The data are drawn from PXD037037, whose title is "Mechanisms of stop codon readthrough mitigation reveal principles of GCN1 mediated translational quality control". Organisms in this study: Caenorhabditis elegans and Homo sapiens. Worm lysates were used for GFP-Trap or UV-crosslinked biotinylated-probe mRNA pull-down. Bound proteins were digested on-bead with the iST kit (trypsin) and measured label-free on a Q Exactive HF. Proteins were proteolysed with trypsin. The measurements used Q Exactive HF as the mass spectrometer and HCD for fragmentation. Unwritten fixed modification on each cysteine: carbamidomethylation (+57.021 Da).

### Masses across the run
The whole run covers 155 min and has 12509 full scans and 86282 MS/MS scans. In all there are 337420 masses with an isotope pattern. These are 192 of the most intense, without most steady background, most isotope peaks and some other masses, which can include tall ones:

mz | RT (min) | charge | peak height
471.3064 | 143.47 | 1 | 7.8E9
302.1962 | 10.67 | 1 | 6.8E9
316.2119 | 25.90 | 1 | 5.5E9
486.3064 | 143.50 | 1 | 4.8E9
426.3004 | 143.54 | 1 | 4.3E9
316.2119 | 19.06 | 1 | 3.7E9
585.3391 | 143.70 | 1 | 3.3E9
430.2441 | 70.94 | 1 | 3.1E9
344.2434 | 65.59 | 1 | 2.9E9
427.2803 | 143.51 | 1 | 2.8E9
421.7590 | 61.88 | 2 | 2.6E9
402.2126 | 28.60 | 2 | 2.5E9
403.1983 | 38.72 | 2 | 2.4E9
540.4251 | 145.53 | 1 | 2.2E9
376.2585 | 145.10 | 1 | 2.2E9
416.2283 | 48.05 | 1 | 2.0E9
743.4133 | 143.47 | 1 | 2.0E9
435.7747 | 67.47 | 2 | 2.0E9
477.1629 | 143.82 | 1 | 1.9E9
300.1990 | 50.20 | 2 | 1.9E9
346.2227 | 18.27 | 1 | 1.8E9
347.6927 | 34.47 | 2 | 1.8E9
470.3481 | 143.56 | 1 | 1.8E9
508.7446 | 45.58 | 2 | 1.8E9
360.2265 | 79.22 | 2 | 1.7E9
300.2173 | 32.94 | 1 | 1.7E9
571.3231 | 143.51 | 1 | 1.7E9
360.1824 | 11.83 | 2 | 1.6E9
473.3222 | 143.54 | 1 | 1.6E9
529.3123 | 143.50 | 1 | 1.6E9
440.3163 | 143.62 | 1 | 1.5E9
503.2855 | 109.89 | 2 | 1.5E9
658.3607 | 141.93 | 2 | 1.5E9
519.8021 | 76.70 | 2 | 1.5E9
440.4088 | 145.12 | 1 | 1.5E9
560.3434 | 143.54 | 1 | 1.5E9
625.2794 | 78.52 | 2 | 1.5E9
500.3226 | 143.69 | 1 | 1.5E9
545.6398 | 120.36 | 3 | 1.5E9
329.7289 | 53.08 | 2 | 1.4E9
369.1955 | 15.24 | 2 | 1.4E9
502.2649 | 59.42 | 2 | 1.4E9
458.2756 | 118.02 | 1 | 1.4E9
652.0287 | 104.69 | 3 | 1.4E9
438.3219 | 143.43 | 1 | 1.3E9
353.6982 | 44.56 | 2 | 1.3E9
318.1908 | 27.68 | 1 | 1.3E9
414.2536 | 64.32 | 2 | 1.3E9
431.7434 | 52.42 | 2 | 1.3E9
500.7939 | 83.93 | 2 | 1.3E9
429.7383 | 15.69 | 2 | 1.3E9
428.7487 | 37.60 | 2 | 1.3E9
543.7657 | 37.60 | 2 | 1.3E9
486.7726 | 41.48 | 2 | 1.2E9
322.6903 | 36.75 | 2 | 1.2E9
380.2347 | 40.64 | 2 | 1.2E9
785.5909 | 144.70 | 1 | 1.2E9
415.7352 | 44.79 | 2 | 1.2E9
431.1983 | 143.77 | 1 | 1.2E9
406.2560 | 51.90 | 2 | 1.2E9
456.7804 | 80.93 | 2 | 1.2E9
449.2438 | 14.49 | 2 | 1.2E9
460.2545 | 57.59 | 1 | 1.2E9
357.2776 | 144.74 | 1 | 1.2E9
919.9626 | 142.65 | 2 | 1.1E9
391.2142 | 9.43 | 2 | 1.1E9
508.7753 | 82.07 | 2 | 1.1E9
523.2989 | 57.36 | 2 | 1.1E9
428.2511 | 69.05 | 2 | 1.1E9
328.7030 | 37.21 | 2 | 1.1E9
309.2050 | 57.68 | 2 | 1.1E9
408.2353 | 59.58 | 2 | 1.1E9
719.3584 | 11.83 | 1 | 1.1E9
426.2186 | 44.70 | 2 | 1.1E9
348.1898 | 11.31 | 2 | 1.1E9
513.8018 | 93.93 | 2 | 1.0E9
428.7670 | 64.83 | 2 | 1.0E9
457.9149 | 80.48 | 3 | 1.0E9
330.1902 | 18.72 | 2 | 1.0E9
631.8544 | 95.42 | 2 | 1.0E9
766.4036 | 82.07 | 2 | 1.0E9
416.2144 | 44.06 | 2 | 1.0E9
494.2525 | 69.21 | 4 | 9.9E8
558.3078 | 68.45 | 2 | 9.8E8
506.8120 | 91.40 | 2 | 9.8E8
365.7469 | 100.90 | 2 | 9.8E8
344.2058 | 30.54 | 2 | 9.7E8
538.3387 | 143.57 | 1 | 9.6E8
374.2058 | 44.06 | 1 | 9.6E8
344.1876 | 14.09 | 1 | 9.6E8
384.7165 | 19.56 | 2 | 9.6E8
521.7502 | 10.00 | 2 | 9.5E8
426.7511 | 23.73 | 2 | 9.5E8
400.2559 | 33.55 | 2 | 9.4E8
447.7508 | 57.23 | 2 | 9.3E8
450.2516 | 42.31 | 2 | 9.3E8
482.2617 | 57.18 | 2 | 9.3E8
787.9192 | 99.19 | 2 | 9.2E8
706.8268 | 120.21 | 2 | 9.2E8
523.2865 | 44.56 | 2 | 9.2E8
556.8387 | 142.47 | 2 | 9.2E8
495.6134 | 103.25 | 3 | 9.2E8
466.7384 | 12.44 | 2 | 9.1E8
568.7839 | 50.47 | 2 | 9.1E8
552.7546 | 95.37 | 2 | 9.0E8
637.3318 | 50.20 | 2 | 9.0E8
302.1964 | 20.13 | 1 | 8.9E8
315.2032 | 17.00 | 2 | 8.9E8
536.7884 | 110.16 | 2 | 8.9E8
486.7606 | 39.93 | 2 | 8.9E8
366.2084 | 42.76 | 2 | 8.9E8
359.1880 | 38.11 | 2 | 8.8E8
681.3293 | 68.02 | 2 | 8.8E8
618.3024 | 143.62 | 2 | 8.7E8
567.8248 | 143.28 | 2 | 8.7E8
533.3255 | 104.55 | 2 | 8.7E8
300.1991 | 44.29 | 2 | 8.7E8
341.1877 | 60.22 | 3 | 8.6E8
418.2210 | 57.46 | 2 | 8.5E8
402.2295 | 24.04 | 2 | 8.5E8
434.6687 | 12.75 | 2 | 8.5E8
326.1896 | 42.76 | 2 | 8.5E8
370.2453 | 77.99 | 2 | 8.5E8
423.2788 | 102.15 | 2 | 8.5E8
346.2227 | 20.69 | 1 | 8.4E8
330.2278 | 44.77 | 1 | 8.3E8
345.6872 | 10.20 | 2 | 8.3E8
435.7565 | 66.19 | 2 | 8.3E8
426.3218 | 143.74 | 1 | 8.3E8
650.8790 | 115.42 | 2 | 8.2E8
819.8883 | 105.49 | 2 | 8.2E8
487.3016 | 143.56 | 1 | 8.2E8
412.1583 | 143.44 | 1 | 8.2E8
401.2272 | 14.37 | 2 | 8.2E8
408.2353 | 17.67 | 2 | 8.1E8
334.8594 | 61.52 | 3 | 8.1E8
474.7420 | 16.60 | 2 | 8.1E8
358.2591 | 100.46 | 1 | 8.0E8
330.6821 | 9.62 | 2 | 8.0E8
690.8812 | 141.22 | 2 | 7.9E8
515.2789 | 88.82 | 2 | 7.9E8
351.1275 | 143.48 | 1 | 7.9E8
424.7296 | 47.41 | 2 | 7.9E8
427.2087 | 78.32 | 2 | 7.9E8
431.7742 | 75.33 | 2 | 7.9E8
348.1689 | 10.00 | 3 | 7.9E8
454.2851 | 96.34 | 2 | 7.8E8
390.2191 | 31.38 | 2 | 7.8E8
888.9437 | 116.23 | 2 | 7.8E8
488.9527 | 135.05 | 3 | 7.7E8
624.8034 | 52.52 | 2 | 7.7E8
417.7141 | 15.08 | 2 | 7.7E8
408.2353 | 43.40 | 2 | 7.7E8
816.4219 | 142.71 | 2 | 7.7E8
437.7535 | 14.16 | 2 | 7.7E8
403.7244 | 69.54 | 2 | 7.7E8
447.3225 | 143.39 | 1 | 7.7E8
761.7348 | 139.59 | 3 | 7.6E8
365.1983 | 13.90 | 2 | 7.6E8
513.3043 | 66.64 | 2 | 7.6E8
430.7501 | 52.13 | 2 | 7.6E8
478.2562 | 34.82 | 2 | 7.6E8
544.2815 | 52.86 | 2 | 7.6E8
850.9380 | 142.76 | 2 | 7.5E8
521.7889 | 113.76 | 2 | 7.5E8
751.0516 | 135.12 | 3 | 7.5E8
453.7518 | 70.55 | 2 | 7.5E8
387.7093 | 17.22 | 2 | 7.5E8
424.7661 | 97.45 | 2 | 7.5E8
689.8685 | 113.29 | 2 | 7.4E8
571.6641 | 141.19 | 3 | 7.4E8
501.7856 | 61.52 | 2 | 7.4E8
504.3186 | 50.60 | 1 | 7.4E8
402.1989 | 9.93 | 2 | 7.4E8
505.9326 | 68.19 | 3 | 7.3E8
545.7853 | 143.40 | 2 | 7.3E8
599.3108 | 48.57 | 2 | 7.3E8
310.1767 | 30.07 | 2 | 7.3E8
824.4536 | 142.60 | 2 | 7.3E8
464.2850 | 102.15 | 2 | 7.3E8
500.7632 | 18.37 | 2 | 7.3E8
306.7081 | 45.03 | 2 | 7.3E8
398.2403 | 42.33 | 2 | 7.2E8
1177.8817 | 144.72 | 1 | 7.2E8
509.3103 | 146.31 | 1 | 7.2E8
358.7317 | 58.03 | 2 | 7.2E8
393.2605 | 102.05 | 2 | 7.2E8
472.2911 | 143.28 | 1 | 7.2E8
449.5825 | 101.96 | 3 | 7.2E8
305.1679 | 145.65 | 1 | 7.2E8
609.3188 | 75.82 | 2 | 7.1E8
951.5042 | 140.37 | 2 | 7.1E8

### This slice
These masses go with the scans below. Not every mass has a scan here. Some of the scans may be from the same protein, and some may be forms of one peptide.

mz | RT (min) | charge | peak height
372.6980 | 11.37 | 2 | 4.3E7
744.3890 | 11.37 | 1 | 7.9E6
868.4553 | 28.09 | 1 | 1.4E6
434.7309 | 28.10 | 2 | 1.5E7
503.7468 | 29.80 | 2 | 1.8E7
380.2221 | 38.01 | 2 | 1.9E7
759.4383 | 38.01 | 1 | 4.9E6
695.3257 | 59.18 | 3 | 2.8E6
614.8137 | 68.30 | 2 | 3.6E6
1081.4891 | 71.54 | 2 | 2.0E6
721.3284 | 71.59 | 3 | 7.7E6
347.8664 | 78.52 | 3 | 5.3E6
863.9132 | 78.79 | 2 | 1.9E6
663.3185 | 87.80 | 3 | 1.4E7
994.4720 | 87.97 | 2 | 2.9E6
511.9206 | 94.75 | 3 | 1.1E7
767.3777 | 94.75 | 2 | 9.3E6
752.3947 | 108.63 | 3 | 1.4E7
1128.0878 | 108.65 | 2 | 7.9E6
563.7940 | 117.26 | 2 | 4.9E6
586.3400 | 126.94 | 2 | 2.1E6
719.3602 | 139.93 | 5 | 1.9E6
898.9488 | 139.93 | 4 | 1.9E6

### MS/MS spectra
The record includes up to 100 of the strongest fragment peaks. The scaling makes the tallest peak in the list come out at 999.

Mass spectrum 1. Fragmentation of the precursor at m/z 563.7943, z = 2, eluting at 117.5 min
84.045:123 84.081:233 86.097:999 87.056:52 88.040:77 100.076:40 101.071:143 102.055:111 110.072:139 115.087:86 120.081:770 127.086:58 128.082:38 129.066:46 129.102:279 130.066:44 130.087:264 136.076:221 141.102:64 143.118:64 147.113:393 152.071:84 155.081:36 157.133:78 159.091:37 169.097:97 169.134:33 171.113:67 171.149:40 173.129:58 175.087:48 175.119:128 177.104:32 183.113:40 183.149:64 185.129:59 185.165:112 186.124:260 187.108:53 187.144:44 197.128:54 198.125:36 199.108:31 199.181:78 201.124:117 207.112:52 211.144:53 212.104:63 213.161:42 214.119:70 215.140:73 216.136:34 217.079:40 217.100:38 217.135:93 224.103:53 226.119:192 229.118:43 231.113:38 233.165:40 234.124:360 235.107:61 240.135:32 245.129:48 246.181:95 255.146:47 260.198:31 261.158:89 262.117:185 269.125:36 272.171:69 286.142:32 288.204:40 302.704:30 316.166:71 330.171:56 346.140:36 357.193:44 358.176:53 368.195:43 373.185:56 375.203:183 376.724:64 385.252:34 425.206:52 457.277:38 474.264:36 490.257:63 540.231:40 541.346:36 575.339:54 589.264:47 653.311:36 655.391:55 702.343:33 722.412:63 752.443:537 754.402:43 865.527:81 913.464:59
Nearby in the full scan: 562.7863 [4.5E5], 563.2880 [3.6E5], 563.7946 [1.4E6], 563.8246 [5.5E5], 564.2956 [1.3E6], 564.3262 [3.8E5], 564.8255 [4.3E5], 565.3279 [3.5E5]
Fragment matches: 147.113 y1, 425.206 y3, 540.231 y4, 653.311 y5, 913.464 y7, 214.119 b2, 474.264 b4, 129.102 y1-H2O, 130.087 y1-NH3, 87.056 a1, 186.124 a2, 84.081 immonium K-NH3, 86.097 immonium L/I, 88.040 immonium D, 120.081 immonium F, 136.076 immonium Y
Shortlist:
1. NVFLLDYDK, probability 98%

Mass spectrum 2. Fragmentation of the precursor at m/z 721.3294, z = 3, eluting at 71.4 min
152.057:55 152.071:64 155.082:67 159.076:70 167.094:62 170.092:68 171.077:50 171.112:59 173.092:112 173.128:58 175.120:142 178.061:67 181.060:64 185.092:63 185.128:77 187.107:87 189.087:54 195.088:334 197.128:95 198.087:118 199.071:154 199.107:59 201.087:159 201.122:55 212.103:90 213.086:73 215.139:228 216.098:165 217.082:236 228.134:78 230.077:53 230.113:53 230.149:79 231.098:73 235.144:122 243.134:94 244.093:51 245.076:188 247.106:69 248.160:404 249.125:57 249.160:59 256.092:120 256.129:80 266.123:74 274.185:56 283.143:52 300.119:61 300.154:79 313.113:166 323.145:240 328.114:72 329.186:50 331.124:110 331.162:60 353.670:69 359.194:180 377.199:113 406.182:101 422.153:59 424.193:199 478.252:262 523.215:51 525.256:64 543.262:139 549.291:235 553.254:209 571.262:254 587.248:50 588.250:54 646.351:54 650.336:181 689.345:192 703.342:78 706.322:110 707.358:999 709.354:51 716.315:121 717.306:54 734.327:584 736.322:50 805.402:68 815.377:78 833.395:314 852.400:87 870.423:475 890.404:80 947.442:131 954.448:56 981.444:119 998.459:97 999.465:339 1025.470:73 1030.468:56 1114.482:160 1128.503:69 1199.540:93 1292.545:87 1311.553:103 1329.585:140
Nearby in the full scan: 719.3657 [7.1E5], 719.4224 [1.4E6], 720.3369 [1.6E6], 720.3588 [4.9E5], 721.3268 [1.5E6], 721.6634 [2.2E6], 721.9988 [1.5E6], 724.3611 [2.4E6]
Fragment matches: 248.160 y2, 377.199 y3, 478.252 y4, 549.291 y5, 650.336 y6, 707.358 y7, 870.423 y8, 999.465 y9, 1114.482 y10, 1329.585 y13, 195.088 b2, 323.145 b3, 424.193 b4, 571.262 b5, 734.327 b6, 833.395 b7, 890.404 b8, 947.442 b9, 1292.545 b12, 230.149 y2-H2O, 359.194 y3-H2O, 689.345 y7-H2O, 852.400 y8-H2O, 981.444 y9-H2O, 1311.553 y13-H2O, 706.322 y14-NH3++, 406.182 b4-H2O, 553.254 b5-H2O, 716.315 b6-H2O, 717.306 b6-NH3, 815.377 b7-H2O, 1030.468 b10-H2O, 167.094 a2, 805.402 a7, 155.082 internal TA-H2O, 159.076 internal GT, 173.092 internal TA, 189.087 internal TD-CO, 198.087 internal GGT-H2O, 199.071 internal TD-H2O, 212.103 internal QT-H2O, 213.086 internal TE-H2O, 216.098 internal GGT, 217.082 internal TD, 230.113 internal QT, 231.098 internal TE, 245.076 internal DE, 249.125 internal TF, 266.123 internal HQ, 331.124 internal GGTD, 331.162 internal GTAT
Shortlist:
1. GHQTFYVGGTDEYGTATETK, probability 99%

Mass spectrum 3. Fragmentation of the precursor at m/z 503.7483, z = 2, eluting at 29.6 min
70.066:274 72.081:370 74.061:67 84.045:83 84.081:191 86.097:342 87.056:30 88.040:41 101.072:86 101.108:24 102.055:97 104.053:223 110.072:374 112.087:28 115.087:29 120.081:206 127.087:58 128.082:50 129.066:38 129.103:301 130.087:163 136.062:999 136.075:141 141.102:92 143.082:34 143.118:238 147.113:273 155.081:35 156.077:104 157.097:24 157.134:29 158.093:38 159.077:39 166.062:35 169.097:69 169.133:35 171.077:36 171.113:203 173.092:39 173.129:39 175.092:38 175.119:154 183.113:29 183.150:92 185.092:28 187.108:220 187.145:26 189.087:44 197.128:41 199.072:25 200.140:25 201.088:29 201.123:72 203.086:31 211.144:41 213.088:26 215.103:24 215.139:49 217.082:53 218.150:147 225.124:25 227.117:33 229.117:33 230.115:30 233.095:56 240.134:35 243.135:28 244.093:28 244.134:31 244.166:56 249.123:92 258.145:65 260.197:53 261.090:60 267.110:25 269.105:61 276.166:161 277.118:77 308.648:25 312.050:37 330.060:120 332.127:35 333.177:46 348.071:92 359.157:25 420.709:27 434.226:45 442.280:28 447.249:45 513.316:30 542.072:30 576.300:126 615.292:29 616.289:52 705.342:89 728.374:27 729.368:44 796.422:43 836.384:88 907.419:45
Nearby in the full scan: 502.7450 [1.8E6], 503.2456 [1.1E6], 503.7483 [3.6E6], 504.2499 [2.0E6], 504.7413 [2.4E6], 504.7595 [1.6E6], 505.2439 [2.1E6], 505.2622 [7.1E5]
Fragment matches: 147.113 y1, 218.150 y2, 333.177 y3, 434.226 y4, 576.300 y6, 705.342 y7, 836.384 y8, 907.419 y9, 171.113 b2, 129.103 y1-H2O, 130.087 y1-NH3, 200.140 y2-H2O, 201.123 y2-NH3, 143.118 a2, 332.127 internal AME, 359.157 internal AATD, 72.081 immonium V, 74.061 immonium T, 84.045 immonium E-H2O, 84.081 immonium K-NH3, 88.040 immonium D, 101.108 immonium K, 102.055 immonium E, 104.053 immonium M
Shortlist:
1. VAMEAATDAK, probability 99%

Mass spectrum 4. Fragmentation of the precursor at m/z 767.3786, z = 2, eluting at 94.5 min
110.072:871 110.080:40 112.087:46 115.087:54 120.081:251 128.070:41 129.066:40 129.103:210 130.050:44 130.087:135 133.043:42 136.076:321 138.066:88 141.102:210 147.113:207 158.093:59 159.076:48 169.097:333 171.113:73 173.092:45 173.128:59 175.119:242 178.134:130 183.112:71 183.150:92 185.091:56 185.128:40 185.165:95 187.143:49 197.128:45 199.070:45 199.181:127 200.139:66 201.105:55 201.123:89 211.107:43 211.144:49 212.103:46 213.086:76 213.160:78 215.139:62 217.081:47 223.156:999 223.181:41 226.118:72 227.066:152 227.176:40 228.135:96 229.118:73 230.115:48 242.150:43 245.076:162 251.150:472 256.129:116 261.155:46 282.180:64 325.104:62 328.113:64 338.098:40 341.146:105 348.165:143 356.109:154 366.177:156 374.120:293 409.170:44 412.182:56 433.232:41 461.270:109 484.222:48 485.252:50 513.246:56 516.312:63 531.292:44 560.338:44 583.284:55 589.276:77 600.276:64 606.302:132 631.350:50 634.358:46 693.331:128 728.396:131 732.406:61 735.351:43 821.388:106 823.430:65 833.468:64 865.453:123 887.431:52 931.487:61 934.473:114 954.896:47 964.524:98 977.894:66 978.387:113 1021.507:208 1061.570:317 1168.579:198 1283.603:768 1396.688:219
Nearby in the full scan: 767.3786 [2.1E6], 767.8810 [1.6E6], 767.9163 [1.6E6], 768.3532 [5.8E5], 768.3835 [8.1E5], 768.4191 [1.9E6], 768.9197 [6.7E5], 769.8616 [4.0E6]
Fragment matches: 147.113 y1, 261.155 y2, 461.270 y4, 560.338 y5, 833.468 y8, 964.524 y9, 1061.570 y10, 531.292 y10++, 245.076 b2, 374.120 b3, 129.103 y1-H2O, 130.087 y1-NH3, 227.066 b2-H2O, 356.109 b3-H2O, 217.081 a2
Shortlist:
1. EDEVPMTATVSLNK, probability 99%
Probable co-eluting peptide: HIDFSLQSPYGGGR [z=2] - 175.119 y1, 251.150 b2, 366.177 b3, 513.246 b4, 600.276 b5, 606.302 y6, 693.331 y7, 821.388 y8, 934.473 y9, 1021.507 y10, 1168.579 y11, 1283.603 y12, 1396.688 y13

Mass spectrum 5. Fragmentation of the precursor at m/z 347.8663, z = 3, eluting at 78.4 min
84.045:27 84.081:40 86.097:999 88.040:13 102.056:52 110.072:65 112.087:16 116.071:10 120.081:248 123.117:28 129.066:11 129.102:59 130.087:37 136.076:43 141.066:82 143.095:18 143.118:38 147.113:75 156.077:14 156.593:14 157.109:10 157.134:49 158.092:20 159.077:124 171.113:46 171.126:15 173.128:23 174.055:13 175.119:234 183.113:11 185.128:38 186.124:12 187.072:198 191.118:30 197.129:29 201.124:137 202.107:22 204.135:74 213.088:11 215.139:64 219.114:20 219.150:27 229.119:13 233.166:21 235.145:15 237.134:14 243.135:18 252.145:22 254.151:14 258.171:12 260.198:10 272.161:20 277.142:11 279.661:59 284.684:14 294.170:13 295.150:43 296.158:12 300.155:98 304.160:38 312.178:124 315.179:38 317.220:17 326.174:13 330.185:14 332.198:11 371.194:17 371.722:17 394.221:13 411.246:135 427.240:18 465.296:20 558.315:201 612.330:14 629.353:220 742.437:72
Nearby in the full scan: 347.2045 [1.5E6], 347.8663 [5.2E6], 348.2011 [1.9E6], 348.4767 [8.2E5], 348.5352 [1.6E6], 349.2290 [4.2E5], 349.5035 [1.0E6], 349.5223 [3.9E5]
Fragment matches: 175.119 y1, 312.178 y2, 156.593 y2++, 411.246 y3, 558.315 y4, 279.661 y4++, 629.353 y5, 315.179 y5++, 742.437 y6, 371.722 y6++, 171.113 b2, 300.155 b3, 157.109 y1-H2O, 158.092 y1-NH3, 294.170 y2-H2O, 295.150 y2-NH3, 394.221 y3-NH3, 612.330 y5-NH3, 427.240 y7-H2O++, 143.118 a2, 272.161 a3, 157.134 internal LA-CO, 159.077 internal GE-CO, 185.128 internal LA, 187.072 internal GE, 191.118 internal AF-CO, 215.139 internal EL-CO, 219.114 internal AF, 237.134 internal VH, 243.135 internal EL, 332.198 internal LAF, 371.194 internal GELA, 84.045 immonium E-H2O, 86.097 immonium L/I, 102.056 immonium E, 110.072 immonium H, 112.087 immonium R-NH3, 120.081 immonium F
Shortlist:
1. LGELAFVHR, probability 99%

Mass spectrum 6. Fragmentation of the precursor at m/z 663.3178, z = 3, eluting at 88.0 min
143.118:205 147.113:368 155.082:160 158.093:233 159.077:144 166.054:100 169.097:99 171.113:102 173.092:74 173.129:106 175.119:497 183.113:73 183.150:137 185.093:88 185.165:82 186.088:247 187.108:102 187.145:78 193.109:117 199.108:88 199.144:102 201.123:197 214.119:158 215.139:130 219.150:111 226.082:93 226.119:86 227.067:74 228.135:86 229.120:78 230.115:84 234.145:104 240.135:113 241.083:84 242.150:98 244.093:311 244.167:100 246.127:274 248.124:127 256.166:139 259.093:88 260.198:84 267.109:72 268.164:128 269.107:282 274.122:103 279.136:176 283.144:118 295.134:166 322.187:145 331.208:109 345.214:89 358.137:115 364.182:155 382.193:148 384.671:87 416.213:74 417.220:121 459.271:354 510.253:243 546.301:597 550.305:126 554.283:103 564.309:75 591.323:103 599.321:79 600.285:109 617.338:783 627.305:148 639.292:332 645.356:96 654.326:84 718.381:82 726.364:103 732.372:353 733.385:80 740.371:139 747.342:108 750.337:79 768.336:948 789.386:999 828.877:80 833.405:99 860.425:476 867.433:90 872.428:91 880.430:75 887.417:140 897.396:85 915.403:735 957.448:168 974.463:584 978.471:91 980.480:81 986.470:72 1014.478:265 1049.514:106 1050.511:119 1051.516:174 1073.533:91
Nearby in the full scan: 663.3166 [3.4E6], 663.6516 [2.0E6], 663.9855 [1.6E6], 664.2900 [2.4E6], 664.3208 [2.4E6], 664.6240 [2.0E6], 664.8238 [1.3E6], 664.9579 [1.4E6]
Fragment matches: 175.119 y1, 331.208 y3, 459.271 y5, 546.301 y6, 617.338 y7, 732.372 y8, 789.386 y9, 860.425 y10, 974.463 y11, 1073.533 y12, 269.107 b2, 382.193 b3, 510.253 b4, 639.292 b5, 768.336 b6, 384.671 b6++, 915.403 b7, 1014.478 b8, 600.285 b10++, 158.093 y1-NH3, 599.321 y7-H2O, 957.448 y11-NH3, 364.182 b3-H2O, 897.396 b7-H2O, 159.077 internal AS, 186.088 internal NA, 214.119 internal VN, 228.135 internal AGV, 241.083 internal EE-H2O, 242.150 internal LQ, 244.093 internal AGD, 259.093 internal EE, 358.137 internal NAGD
Shortlist:
1. HMLQEEFVNAGDASGAGVR, probability 99%

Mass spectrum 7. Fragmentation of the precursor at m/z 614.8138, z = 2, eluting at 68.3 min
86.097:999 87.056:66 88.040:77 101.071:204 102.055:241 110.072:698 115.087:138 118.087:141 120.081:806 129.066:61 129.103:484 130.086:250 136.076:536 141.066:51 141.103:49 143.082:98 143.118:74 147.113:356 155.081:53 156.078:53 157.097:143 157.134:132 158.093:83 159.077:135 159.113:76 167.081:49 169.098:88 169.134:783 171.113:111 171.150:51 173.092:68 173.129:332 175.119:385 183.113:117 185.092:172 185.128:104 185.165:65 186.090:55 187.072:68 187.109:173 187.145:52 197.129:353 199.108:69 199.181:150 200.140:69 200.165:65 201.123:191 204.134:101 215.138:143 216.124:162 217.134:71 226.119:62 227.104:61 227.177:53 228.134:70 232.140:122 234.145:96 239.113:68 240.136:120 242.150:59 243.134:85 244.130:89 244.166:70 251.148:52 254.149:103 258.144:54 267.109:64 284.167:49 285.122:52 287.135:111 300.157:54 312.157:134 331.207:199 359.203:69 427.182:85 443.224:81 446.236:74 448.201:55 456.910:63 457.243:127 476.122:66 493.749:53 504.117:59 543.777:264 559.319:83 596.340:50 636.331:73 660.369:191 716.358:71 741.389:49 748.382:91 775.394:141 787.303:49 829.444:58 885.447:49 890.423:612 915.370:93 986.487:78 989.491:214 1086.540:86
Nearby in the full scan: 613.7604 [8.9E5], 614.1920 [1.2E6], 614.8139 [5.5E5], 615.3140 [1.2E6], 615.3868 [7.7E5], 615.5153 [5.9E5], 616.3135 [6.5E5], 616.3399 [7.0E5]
Fragment matches: 175.119 y1, 232.140 y2, 331.207 y3, 446.236 y4, 559.319 y5, 660.369 y6, 775.394 y7, 890.423 y8, 989.491 y9, 1086.540 y10, 543.777 y10++, 143.082 b2, 240.136 b3, 158.093 y1-NH3, 115.087 a2, 312.157 internal PVD, 427.182 internal PVDD, 86.097 immonium L/I, 88.040 immonium D
Shortlist:
1. AAPVDDTIDVGR, probability 99%

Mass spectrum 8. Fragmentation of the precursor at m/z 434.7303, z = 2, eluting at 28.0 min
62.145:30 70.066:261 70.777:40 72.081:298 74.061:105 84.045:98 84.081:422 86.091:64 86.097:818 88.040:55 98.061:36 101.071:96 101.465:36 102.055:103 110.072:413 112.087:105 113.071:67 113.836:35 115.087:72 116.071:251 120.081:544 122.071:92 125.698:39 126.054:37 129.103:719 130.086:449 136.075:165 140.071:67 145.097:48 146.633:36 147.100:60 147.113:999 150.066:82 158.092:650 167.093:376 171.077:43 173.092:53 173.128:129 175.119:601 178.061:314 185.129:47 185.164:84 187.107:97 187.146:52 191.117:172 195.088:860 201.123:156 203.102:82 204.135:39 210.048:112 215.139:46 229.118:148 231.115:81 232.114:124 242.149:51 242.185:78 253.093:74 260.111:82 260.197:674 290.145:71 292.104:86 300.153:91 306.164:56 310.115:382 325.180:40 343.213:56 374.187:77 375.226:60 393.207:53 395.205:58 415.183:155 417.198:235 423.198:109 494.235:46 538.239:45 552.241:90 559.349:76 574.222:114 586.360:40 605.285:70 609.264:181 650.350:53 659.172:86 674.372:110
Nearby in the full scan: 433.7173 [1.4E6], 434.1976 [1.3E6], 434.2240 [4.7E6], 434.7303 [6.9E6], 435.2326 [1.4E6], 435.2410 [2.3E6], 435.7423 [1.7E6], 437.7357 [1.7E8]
Fragment matches: 147.113 y1, 260.197 y2, 375.226 y3, 559.349 y5, 674.372 y6, 195.088 b2, 310.115 b3, 423.198 b4, 494.235 b5, 609.264 b6, 129.103 y1-H2O, 130.086 y1-NH3, 242.185 y2-H2O, 292.104 b3-H2O, 167.093 a2, 395.205 a4, 300.153 internal DLA, 415.183 internal DLAD, 84.081 immonium K-NH3, 86.097 immonium L/I, 88.040 immonium D, 110.072 immonium H
Shortlist:
1. GHDLADIK, probability 99%

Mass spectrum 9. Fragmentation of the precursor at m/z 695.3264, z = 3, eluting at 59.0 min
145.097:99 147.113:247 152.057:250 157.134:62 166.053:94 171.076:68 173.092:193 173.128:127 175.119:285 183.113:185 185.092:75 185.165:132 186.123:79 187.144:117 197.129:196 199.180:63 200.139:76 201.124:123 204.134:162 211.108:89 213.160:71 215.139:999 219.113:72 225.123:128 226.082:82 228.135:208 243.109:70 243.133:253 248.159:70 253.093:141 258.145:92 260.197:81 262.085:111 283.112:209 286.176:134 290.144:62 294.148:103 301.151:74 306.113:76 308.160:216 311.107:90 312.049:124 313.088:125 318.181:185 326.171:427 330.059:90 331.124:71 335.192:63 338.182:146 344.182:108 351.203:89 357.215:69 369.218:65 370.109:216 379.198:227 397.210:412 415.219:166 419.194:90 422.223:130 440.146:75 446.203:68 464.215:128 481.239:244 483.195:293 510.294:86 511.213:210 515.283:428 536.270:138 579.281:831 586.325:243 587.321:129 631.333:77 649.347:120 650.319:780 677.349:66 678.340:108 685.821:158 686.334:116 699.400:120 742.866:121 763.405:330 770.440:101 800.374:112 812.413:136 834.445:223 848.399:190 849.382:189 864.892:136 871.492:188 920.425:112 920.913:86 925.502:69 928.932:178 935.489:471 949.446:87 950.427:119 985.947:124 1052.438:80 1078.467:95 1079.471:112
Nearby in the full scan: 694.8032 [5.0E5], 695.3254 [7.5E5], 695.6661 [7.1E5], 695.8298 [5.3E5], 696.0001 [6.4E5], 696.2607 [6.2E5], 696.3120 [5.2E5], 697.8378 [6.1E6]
Fragment matches: 147.113 y1, 248.159 y2, 335.192 y3, 422.223 y4, 536.270 y5, 649.347 y6, 812.413 y7, 925.502 y8, 742.866 y12++, 800.374 y13++, 864.892 y14++, 928.932 y15++, 985.947 y16++, 228.135 b2, 631.333 y6-H2O, 920.425 y15-NH3++, 211.108 b2-NH3, 338.182 b3-H2O, 200.139 a2
Shortlist:
1. LNQEDDRCQLYLNSSTK, probability 90%

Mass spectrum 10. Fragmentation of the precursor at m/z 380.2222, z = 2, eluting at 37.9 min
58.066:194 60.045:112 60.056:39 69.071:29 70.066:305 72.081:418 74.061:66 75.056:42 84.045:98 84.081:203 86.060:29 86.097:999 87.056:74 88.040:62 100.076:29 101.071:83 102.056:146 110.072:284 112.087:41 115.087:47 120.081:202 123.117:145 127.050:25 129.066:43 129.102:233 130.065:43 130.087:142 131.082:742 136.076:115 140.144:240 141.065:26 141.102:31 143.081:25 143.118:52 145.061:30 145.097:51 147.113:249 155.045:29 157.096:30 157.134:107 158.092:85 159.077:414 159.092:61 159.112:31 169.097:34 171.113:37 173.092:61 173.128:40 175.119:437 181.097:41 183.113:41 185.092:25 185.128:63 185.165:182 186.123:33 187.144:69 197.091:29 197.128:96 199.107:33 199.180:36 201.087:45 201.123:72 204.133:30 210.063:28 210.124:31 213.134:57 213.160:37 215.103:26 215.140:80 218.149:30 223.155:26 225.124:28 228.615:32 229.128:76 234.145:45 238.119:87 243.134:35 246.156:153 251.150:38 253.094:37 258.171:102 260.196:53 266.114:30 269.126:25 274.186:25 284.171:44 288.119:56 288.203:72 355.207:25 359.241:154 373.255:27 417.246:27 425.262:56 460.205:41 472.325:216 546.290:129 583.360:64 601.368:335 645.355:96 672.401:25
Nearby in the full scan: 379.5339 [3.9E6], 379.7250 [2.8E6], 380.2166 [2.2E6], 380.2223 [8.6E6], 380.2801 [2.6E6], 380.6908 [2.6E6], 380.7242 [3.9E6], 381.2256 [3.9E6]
Fragment matches: 175.119 y1, 246.156 y2, 359.241 y3, 472.325 y4, 601.368 y5, 672.401 y6, 159.077 b2, 288.119 b3, 158.092 y1-NH3, 229.128 y2-NH3, 583.360 y5-H2O, 141.065 b2-H2O, 60.045 a1, 131.082 a2, 84.045 immonium E-H2O, 86.097 immonium L/I, 102.056 immonium E, 112.087 immonium R-NH3
Shortlist:
1. SAELLAR, probability 99%

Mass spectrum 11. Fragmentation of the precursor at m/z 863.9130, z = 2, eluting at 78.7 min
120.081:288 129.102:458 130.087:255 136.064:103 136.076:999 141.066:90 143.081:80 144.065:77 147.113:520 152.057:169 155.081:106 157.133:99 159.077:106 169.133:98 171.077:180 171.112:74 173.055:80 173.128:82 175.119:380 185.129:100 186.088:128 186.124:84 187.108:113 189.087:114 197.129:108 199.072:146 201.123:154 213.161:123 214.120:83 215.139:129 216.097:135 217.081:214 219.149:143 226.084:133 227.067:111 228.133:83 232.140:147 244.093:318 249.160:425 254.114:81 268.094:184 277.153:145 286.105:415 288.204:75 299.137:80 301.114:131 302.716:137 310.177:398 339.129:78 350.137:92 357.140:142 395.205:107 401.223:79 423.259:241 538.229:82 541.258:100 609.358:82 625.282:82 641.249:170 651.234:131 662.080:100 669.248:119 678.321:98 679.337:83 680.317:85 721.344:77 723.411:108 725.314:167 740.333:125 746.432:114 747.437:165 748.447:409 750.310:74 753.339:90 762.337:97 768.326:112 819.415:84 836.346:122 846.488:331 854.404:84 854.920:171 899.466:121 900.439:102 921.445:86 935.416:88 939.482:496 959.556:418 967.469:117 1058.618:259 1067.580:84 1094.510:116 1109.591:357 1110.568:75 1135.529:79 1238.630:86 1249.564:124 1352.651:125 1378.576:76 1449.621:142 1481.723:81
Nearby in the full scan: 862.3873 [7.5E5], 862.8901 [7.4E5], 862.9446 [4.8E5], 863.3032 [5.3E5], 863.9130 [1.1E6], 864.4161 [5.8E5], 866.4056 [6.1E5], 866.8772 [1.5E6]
Fragment matches: 147.113 y1, 310.177 y2, 423.259 y3, 609.358 y5, 723.411 y6, 939.482 y8, 1109.591 y10, 1238.630 y11, 1352.651 y12, 217.081 b2, 129.102 y1-H2O, 130.087 y1-NH3, 199.072 b2-H2O, 286.105 b3-H2O, 357.140 b4-H2O, 189.087 a2, 854.920 prec-H2O++, 301.114 internal NEG, 136.076 immonium Y
Shortlist:
1. DTSANEGISENSVIYK, probability 99%
Probable co-eluting peptide: EDGNETITIQGYEEK [z=2] - 625.282 y5, 753.339 y6, 967.469 y8, 1481.723 y13

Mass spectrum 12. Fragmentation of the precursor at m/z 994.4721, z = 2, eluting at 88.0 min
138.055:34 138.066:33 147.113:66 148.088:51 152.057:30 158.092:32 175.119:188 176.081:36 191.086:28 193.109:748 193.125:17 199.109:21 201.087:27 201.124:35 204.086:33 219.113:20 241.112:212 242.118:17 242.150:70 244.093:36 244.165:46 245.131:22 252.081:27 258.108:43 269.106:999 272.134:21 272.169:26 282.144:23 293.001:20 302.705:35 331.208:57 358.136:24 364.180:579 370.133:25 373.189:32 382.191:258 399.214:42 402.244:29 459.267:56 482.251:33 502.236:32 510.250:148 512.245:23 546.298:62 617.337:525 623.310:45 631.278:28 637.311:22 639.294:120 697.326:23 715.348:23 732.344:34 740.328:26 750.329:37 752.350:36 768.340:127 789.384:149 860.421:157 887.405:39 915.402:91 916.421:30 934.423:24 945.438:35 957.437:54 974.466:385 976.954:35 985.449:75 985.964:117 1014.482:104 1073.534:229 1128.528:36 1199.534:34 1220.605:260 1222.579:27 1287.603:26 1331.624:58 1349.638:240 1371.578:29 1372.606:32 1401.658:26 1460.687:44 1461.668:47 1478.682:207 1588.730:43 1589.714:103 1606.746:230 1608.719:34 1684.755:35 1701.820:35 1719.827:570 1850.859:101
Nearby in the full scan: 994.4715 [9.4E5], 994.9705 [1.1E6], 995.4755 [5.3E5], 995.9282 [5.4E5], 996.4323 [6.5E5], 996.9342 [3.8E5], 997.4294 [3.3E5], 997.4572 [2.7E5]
Same neutral mass as scan 6, in a different charge state and at about the same time. Recurring here: scan 6's y3, y5, y6, y7, y9, y10, y11 and y12.
Fragment matches: 175.119 y1, 331.208 y3, 402.244 y4, 459.267 y5, 546.298 y6, 617.337 y7, 789.384 y9, 860.421 y10, 974.466 y11, 1073.534 y12, 1220.605 y13, 1349.638 y14, 1478.682 y15, 1606.746 y16, 1719.827 y17, 1850.859 y18, 269.106 b2, 382.191 b3, 510.250 b4, 639.294 b5, 768.340 b6, 915.402 b7, 1014.482 b8, 1128.528 b9, 158.092 y1-NH3, 957.437 y11-NH3, 1331.624 y14-H2O, 1460.687 y15-H2O, 1461.668 y15-NH3, 1588.730 y16-H2O, 1589.714 y16-NH3, 1701.820 y17-H2O, 364.180 b3-H2O, 750.329 b6-H2O, 241.112 a2, 482.251 a4, 887.405 a7, 985.449 prec-H2O++, 985.964 prec-NH3++, 242.150 internal LQ, 244.093 internal AGD, 245.131 internal ML, 258.108 internal QE, 358.136 internal NAGD, 373.189 internal MLQ, 502.236 internal MLQE
Shortlist:
1. HMLQEEFVNAGDASGAGVR, probability 99%

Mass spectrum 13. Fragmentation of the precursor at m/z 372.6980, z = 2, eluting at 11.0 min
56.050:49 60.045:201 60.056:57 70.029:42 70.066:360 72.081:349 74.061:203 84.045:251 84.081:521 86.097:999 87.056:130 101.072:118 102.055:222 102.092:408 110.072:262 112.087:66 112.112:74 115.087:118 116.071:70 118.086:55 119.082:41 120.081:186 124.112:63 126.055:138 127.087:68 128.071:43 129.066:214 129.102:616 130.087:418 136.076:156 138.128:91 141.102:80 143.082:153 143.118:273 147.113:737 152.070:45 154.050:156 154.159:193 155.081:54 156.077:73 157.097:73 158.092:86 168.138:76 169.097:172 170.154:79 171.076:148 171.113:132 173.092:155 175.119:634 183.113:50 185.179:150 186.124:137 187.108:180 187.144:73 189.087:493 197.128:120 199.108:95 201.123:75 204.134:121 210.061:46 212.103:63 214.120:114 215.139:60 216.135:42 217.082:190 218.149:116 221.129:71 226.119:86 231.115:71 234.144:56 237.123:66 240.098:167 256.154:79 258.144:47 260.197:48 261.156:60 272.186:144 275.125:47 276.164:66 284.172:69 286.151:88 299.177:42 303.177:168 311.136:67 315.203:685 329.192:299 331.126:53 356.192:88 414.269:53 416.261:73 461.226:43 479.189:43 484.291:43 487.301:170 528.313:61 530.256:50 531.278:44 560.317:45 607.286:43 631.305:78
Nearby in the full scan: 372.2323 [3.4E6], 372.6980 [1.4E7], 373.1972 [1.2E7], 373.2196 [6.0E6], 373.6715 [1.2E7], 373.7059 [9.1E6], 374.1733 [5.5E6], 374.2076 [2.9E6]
Fragment matches: 147.113 y1, 218.149 y2, 315.203 y3, 414.269 y4, 528.313 y5, 217.082 b2, 331.126 b3, 129.102 y1-H2O, 130.087 y1-NH3, 201.123 y2-NH3, 60.045 a1, 189.087 a2, 70.066 immonium P, 72.081 immonium V, 84.045 immonium E-H2O, 84.081 immonium K-NH3, 87.056 immonium N, 102.055 immonium E
Shortlist:
1. SENVPAK, probability 95%

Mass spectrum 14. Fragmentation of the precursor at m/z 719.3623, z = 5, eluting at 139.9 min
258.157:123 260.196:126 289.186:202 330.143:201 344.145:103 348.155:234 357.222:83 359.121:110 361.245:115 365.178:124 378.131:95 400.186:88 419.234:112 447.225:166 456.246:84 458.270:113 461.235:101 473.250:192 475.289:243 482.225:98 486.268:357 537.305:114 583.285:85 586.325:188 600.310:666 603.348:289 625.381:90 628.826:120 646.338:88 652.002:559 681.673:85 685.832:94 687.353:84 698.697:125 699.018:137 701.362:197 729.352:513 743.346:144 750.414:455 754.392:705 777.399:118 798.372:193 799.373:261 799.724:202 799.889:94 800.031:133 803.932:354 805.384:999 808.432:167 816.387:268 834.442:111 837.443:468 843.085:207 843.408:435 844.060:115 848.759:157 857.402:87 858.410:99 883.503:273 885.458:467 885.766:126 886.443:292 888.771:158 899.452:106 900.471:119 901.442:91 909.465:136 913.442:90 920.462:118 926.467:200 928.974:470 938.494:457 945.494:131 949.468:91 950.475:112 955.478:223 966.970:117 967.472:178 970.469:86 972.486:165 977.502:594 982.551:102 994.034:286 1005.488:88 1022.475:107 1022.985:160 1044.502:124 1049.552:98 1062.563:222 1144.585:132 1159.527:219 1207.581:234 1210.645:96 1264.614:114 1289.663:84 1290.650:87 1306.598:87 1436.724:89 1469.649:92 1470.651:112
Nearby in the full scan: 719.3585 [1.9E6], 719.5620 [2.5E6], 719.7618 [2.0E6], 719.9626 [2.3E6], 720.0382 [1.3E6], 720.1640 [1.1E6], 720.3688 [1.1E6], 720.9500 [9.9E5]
Fragment matches: 260.196 y2, 361.245 y3, 475.289 y4, 603.348 y5, 750.414 y6, 837.443 y7, 419.234 y7++, 938.494 y8, 994.034 y18++, 1062.563 y19++, 888.771 y23+++, 926.467 y24+++, 955.478 y25+++, 258.157 b2, 357.222 b3, 486.268 b4, 600.310 b5, 729.352 b6, 365.178 b6++, 816.387 b7, 1044.502 b9, 1159.527 b10, 1306.598 b11, 1469.649 b12, 966.970 b16++, 1207.581 b21++, 805.384 b21+++, 843.085 b22+++, 885.766 b23+++, 458.270 y4-NH3, 586.325 y5-NH3, 461.235 y8-NH3++, 900.471 y16-NH3++, 583.285 b5-NH3, 798.372 b7-H2O, 799.373 b7-NH3, 400.186 b7-NH3++, 701.362 a6, 344.145 internal LDD, 378.131 internal DDF, 482.225 internal PPTAD, 967.472 b16++ M+1, 1470.651 b12 M+1
Shortlist:
1. TRVENESLDDFYHGLRPPTADLQTSFQNTLK, probability 99%

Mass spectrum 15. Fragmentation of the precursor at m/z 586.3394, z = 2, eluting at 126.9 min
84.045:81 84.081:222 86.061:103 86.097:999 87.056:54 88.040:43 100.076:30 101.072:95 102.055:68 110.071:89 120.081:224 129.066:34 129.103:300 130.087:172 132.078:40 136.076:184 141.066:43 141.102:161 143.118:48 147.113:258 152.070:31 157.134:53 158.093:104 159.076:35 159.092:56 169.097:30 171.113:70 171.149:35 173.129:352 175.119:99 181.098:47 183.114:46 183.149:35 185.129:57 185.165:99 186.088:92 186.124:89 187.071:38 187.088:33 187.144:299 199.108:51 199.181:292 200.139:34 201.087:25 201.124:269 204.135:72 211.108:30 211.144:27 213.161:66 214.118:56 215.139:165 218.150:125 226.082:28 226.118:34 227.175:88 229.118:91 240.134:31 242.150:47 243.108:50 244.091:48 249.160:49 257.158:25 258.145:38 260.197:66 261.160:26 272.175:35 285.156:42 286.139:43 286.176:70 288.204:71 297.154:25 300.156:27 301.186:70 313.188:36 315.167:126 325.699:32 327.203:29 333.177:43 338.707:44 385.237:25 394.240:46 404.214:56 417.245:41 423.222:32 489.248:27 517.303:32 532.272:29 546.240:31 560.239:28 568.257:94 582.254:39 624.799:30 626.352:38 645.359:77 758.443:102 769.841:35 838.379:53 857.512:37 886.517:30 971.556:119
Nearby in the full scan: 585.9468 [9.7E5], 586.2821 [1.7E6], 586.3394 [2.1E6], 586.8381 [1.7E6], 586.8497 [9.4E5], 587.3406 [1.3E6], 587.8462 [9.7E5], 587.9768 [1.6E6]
Fragment matches: 175.119 y1, 288.204 y2, 417.245 y3, 532.272 y4, 645.359 y5, 758.443 y6, 857.512 y7, 971.556 y8, 201.124 b2, 315.167 b3, 158.093 y1-NH3, 183.114 b2-H2O, 297.154 b3-H2O, 173.129 a2, 313.188 internal VNV, 327.203 internal NVL, 84.045 immonium E-H2O, 86.097 immonium L/I, 87.056 immonium N, 88.040 immonium D, 102.055 immonium E
Shortlist:
1. TVNVLLDELR, probability 99%

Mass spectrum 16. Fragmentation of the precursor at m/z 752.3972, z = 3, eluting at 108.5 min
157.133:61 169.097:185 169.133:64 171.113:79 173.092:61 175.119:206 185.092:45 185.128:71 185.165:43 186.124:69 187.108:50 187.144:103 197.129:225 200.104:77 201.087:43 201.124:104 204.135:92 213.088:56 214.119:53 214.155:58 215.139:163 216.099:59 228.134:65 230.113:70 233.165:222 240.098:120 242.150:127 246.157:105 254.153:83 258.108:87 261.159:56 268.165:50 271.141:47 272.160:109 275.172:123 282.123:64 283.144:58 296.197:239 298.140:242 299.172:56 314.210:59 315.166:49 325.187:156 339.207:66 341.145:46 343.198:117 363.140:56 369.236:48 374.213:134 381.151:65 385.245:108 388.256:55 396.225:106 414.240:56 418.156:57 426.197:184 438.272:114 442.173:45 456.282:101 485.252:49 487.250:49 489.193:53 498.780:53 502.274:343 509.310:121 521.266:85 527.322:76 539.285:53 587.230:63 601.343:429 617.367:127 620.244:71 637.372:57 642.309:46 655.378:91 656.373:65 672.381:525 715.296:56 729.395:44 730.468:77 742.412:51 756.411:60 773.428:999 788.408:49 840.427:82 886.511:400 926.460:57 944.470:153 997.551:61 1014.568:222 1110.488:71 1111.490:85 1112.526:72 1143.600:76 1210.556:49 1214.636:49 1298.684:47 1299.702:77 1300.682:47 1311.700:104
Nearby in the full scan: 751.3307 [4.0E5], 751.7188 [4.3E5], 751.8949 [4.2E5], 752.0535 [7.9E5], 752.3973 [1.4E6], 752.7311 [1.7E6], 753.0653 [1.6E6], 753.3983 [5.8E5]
Fragment matches: 175.119 y1, 246.157 y2, 374.213 y3, 502.274 y4, 601.343 y5, 672.381 y6, 773.428 y7, 886.511 y8, 1014.568 y9, 1311.700 y12, 215.139 b2, 314.210 b3, 385.245 b4, 456.282 b5, 527.322 b6, 655.378 b7, 742.412 b8, 944.470 b10, 485.252 y4-NH3, 997.551 y9-NH3, 498.780 y9-H2O++, 197.129 b2-H2O, 296.197 b3-H2O, 438.272 b5-H2O, 509.310 b6-H2O, 637.372 b7-H2O, 926.460 b10-H2O, 187.144 a2, 169.097 internal PA, 171.113 internal VA, 173.092 internal TA, 185.092 internal DP-CO, 200.104 internal AQ, 201.087 internal AE, 201.124 internal TV, 213.088 internal DP, 214.119 internal AAA, 214.155 internal QL-CO, 216.099 internal QS, 228.134 internal VQ, 230.113 internal EQ-CO, 240.098 internal EQ-H2O, 242.150 internal QL, 254.153 internal TVA-H2O, 258.108 internal EQ, 271.141 internal AAQ, 272.160 internal TVA, 298.140 internal PAE, 299.172 internal AVQ, 325.187 internal QLT-H2O, 343.198 internal QLT, 418.156 internal QSSD, 426.197 internal PAEQ, 539.285 internal PAEQL
Shortlist:
1. LTVAAAQSSDPAEQLTAVQQAR, probability 99%

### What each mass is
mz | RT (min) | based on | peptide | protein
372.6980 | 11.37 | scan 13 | SENVPAK | mrps-30
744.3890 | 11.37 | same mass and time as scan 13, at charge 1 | SENVPAK | mrps-30
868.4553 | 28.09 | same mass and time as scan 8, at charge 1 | GHDLADIK | mars-1
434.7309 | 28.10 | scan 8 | GHDLADIK | mars-1
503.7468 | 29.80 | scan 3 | VAMEAATDAK | cul-1
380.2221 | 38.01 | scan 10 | SAELLAR | cul-1
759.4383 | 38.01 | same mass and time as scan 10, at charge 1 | SAELLAR | cul-1
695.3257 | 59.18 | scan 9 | LNQEDDRCQLYLNSSTK | cul-1
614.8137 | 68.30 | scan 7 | AAPVDDTIDVGR | mars-1
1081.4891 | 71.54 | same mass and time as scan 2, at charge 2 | GHQTFYVGGTDEYGTATETK | mars-1
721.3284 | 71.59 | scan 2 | GHQTFYVGGTDEYGTATETK | mars-1
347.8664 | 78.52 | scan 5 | LGELAFVHR | mrps-30
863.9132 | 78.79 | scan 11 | DTSANEGISENSVIYK | hrg-14
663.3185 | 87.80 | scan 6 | HMLQEEFVNAGDASGAGVR | mrps-30
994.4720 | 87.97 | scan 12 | HMLQEEFVNAGDASGAGVR | mrps-30
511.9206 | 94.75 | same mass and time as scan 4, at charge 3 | EDEVPMTATVSLNK | cul-1
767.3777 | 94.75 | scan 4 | EDEVPMTATVSLNK | cul-1
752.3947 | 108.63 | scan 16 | LTVAAAQSSDPAEQLTAVQQAR | ima-3
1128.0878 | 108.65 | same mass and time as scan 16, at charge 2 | LTVAAAQSSDPAEQLTAVQQAR | ima-3
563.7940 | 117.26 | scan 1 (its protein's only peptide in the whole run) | NVFLLDYDK | CTCHY-type domain-containing protein (O62214) (rests on one peptide)
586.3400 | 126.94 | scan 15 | TVNVLLDELR | cyk-4
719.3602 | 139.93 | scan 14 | TRVENESLDDFYHGLRPPTADLQTSFQNTLK | mrps-30
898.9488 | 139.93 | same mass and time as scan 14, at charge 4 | TRVENESLDDFYHGLRPPTADLQTSFQNTLK | mrps-30

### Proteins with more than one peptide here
- Scans 2, 7 and 8: 3 peptides of Methionine--tRNA ligase, cytoplasmic (mars-1, Q20970). These scans cover residues 2-9, 73-92 and 748-759 of its 917 residues.
- Scans 3, 4, 9 and 10: 4 peptides of Cullin-1 (cul-1, Q17389). These scans cover residues 269-285, 356-365, 422-428 and 663-676 of its 780 residues.
- Scans 5, 6, 12, 13 and 14: 4 peptides of Mitochondrial Ribosomal Protein, Small (mrps-30, O61818). These scans cover residues 39-45, 69-87, 161-191 and 280-288 of its 523 residues.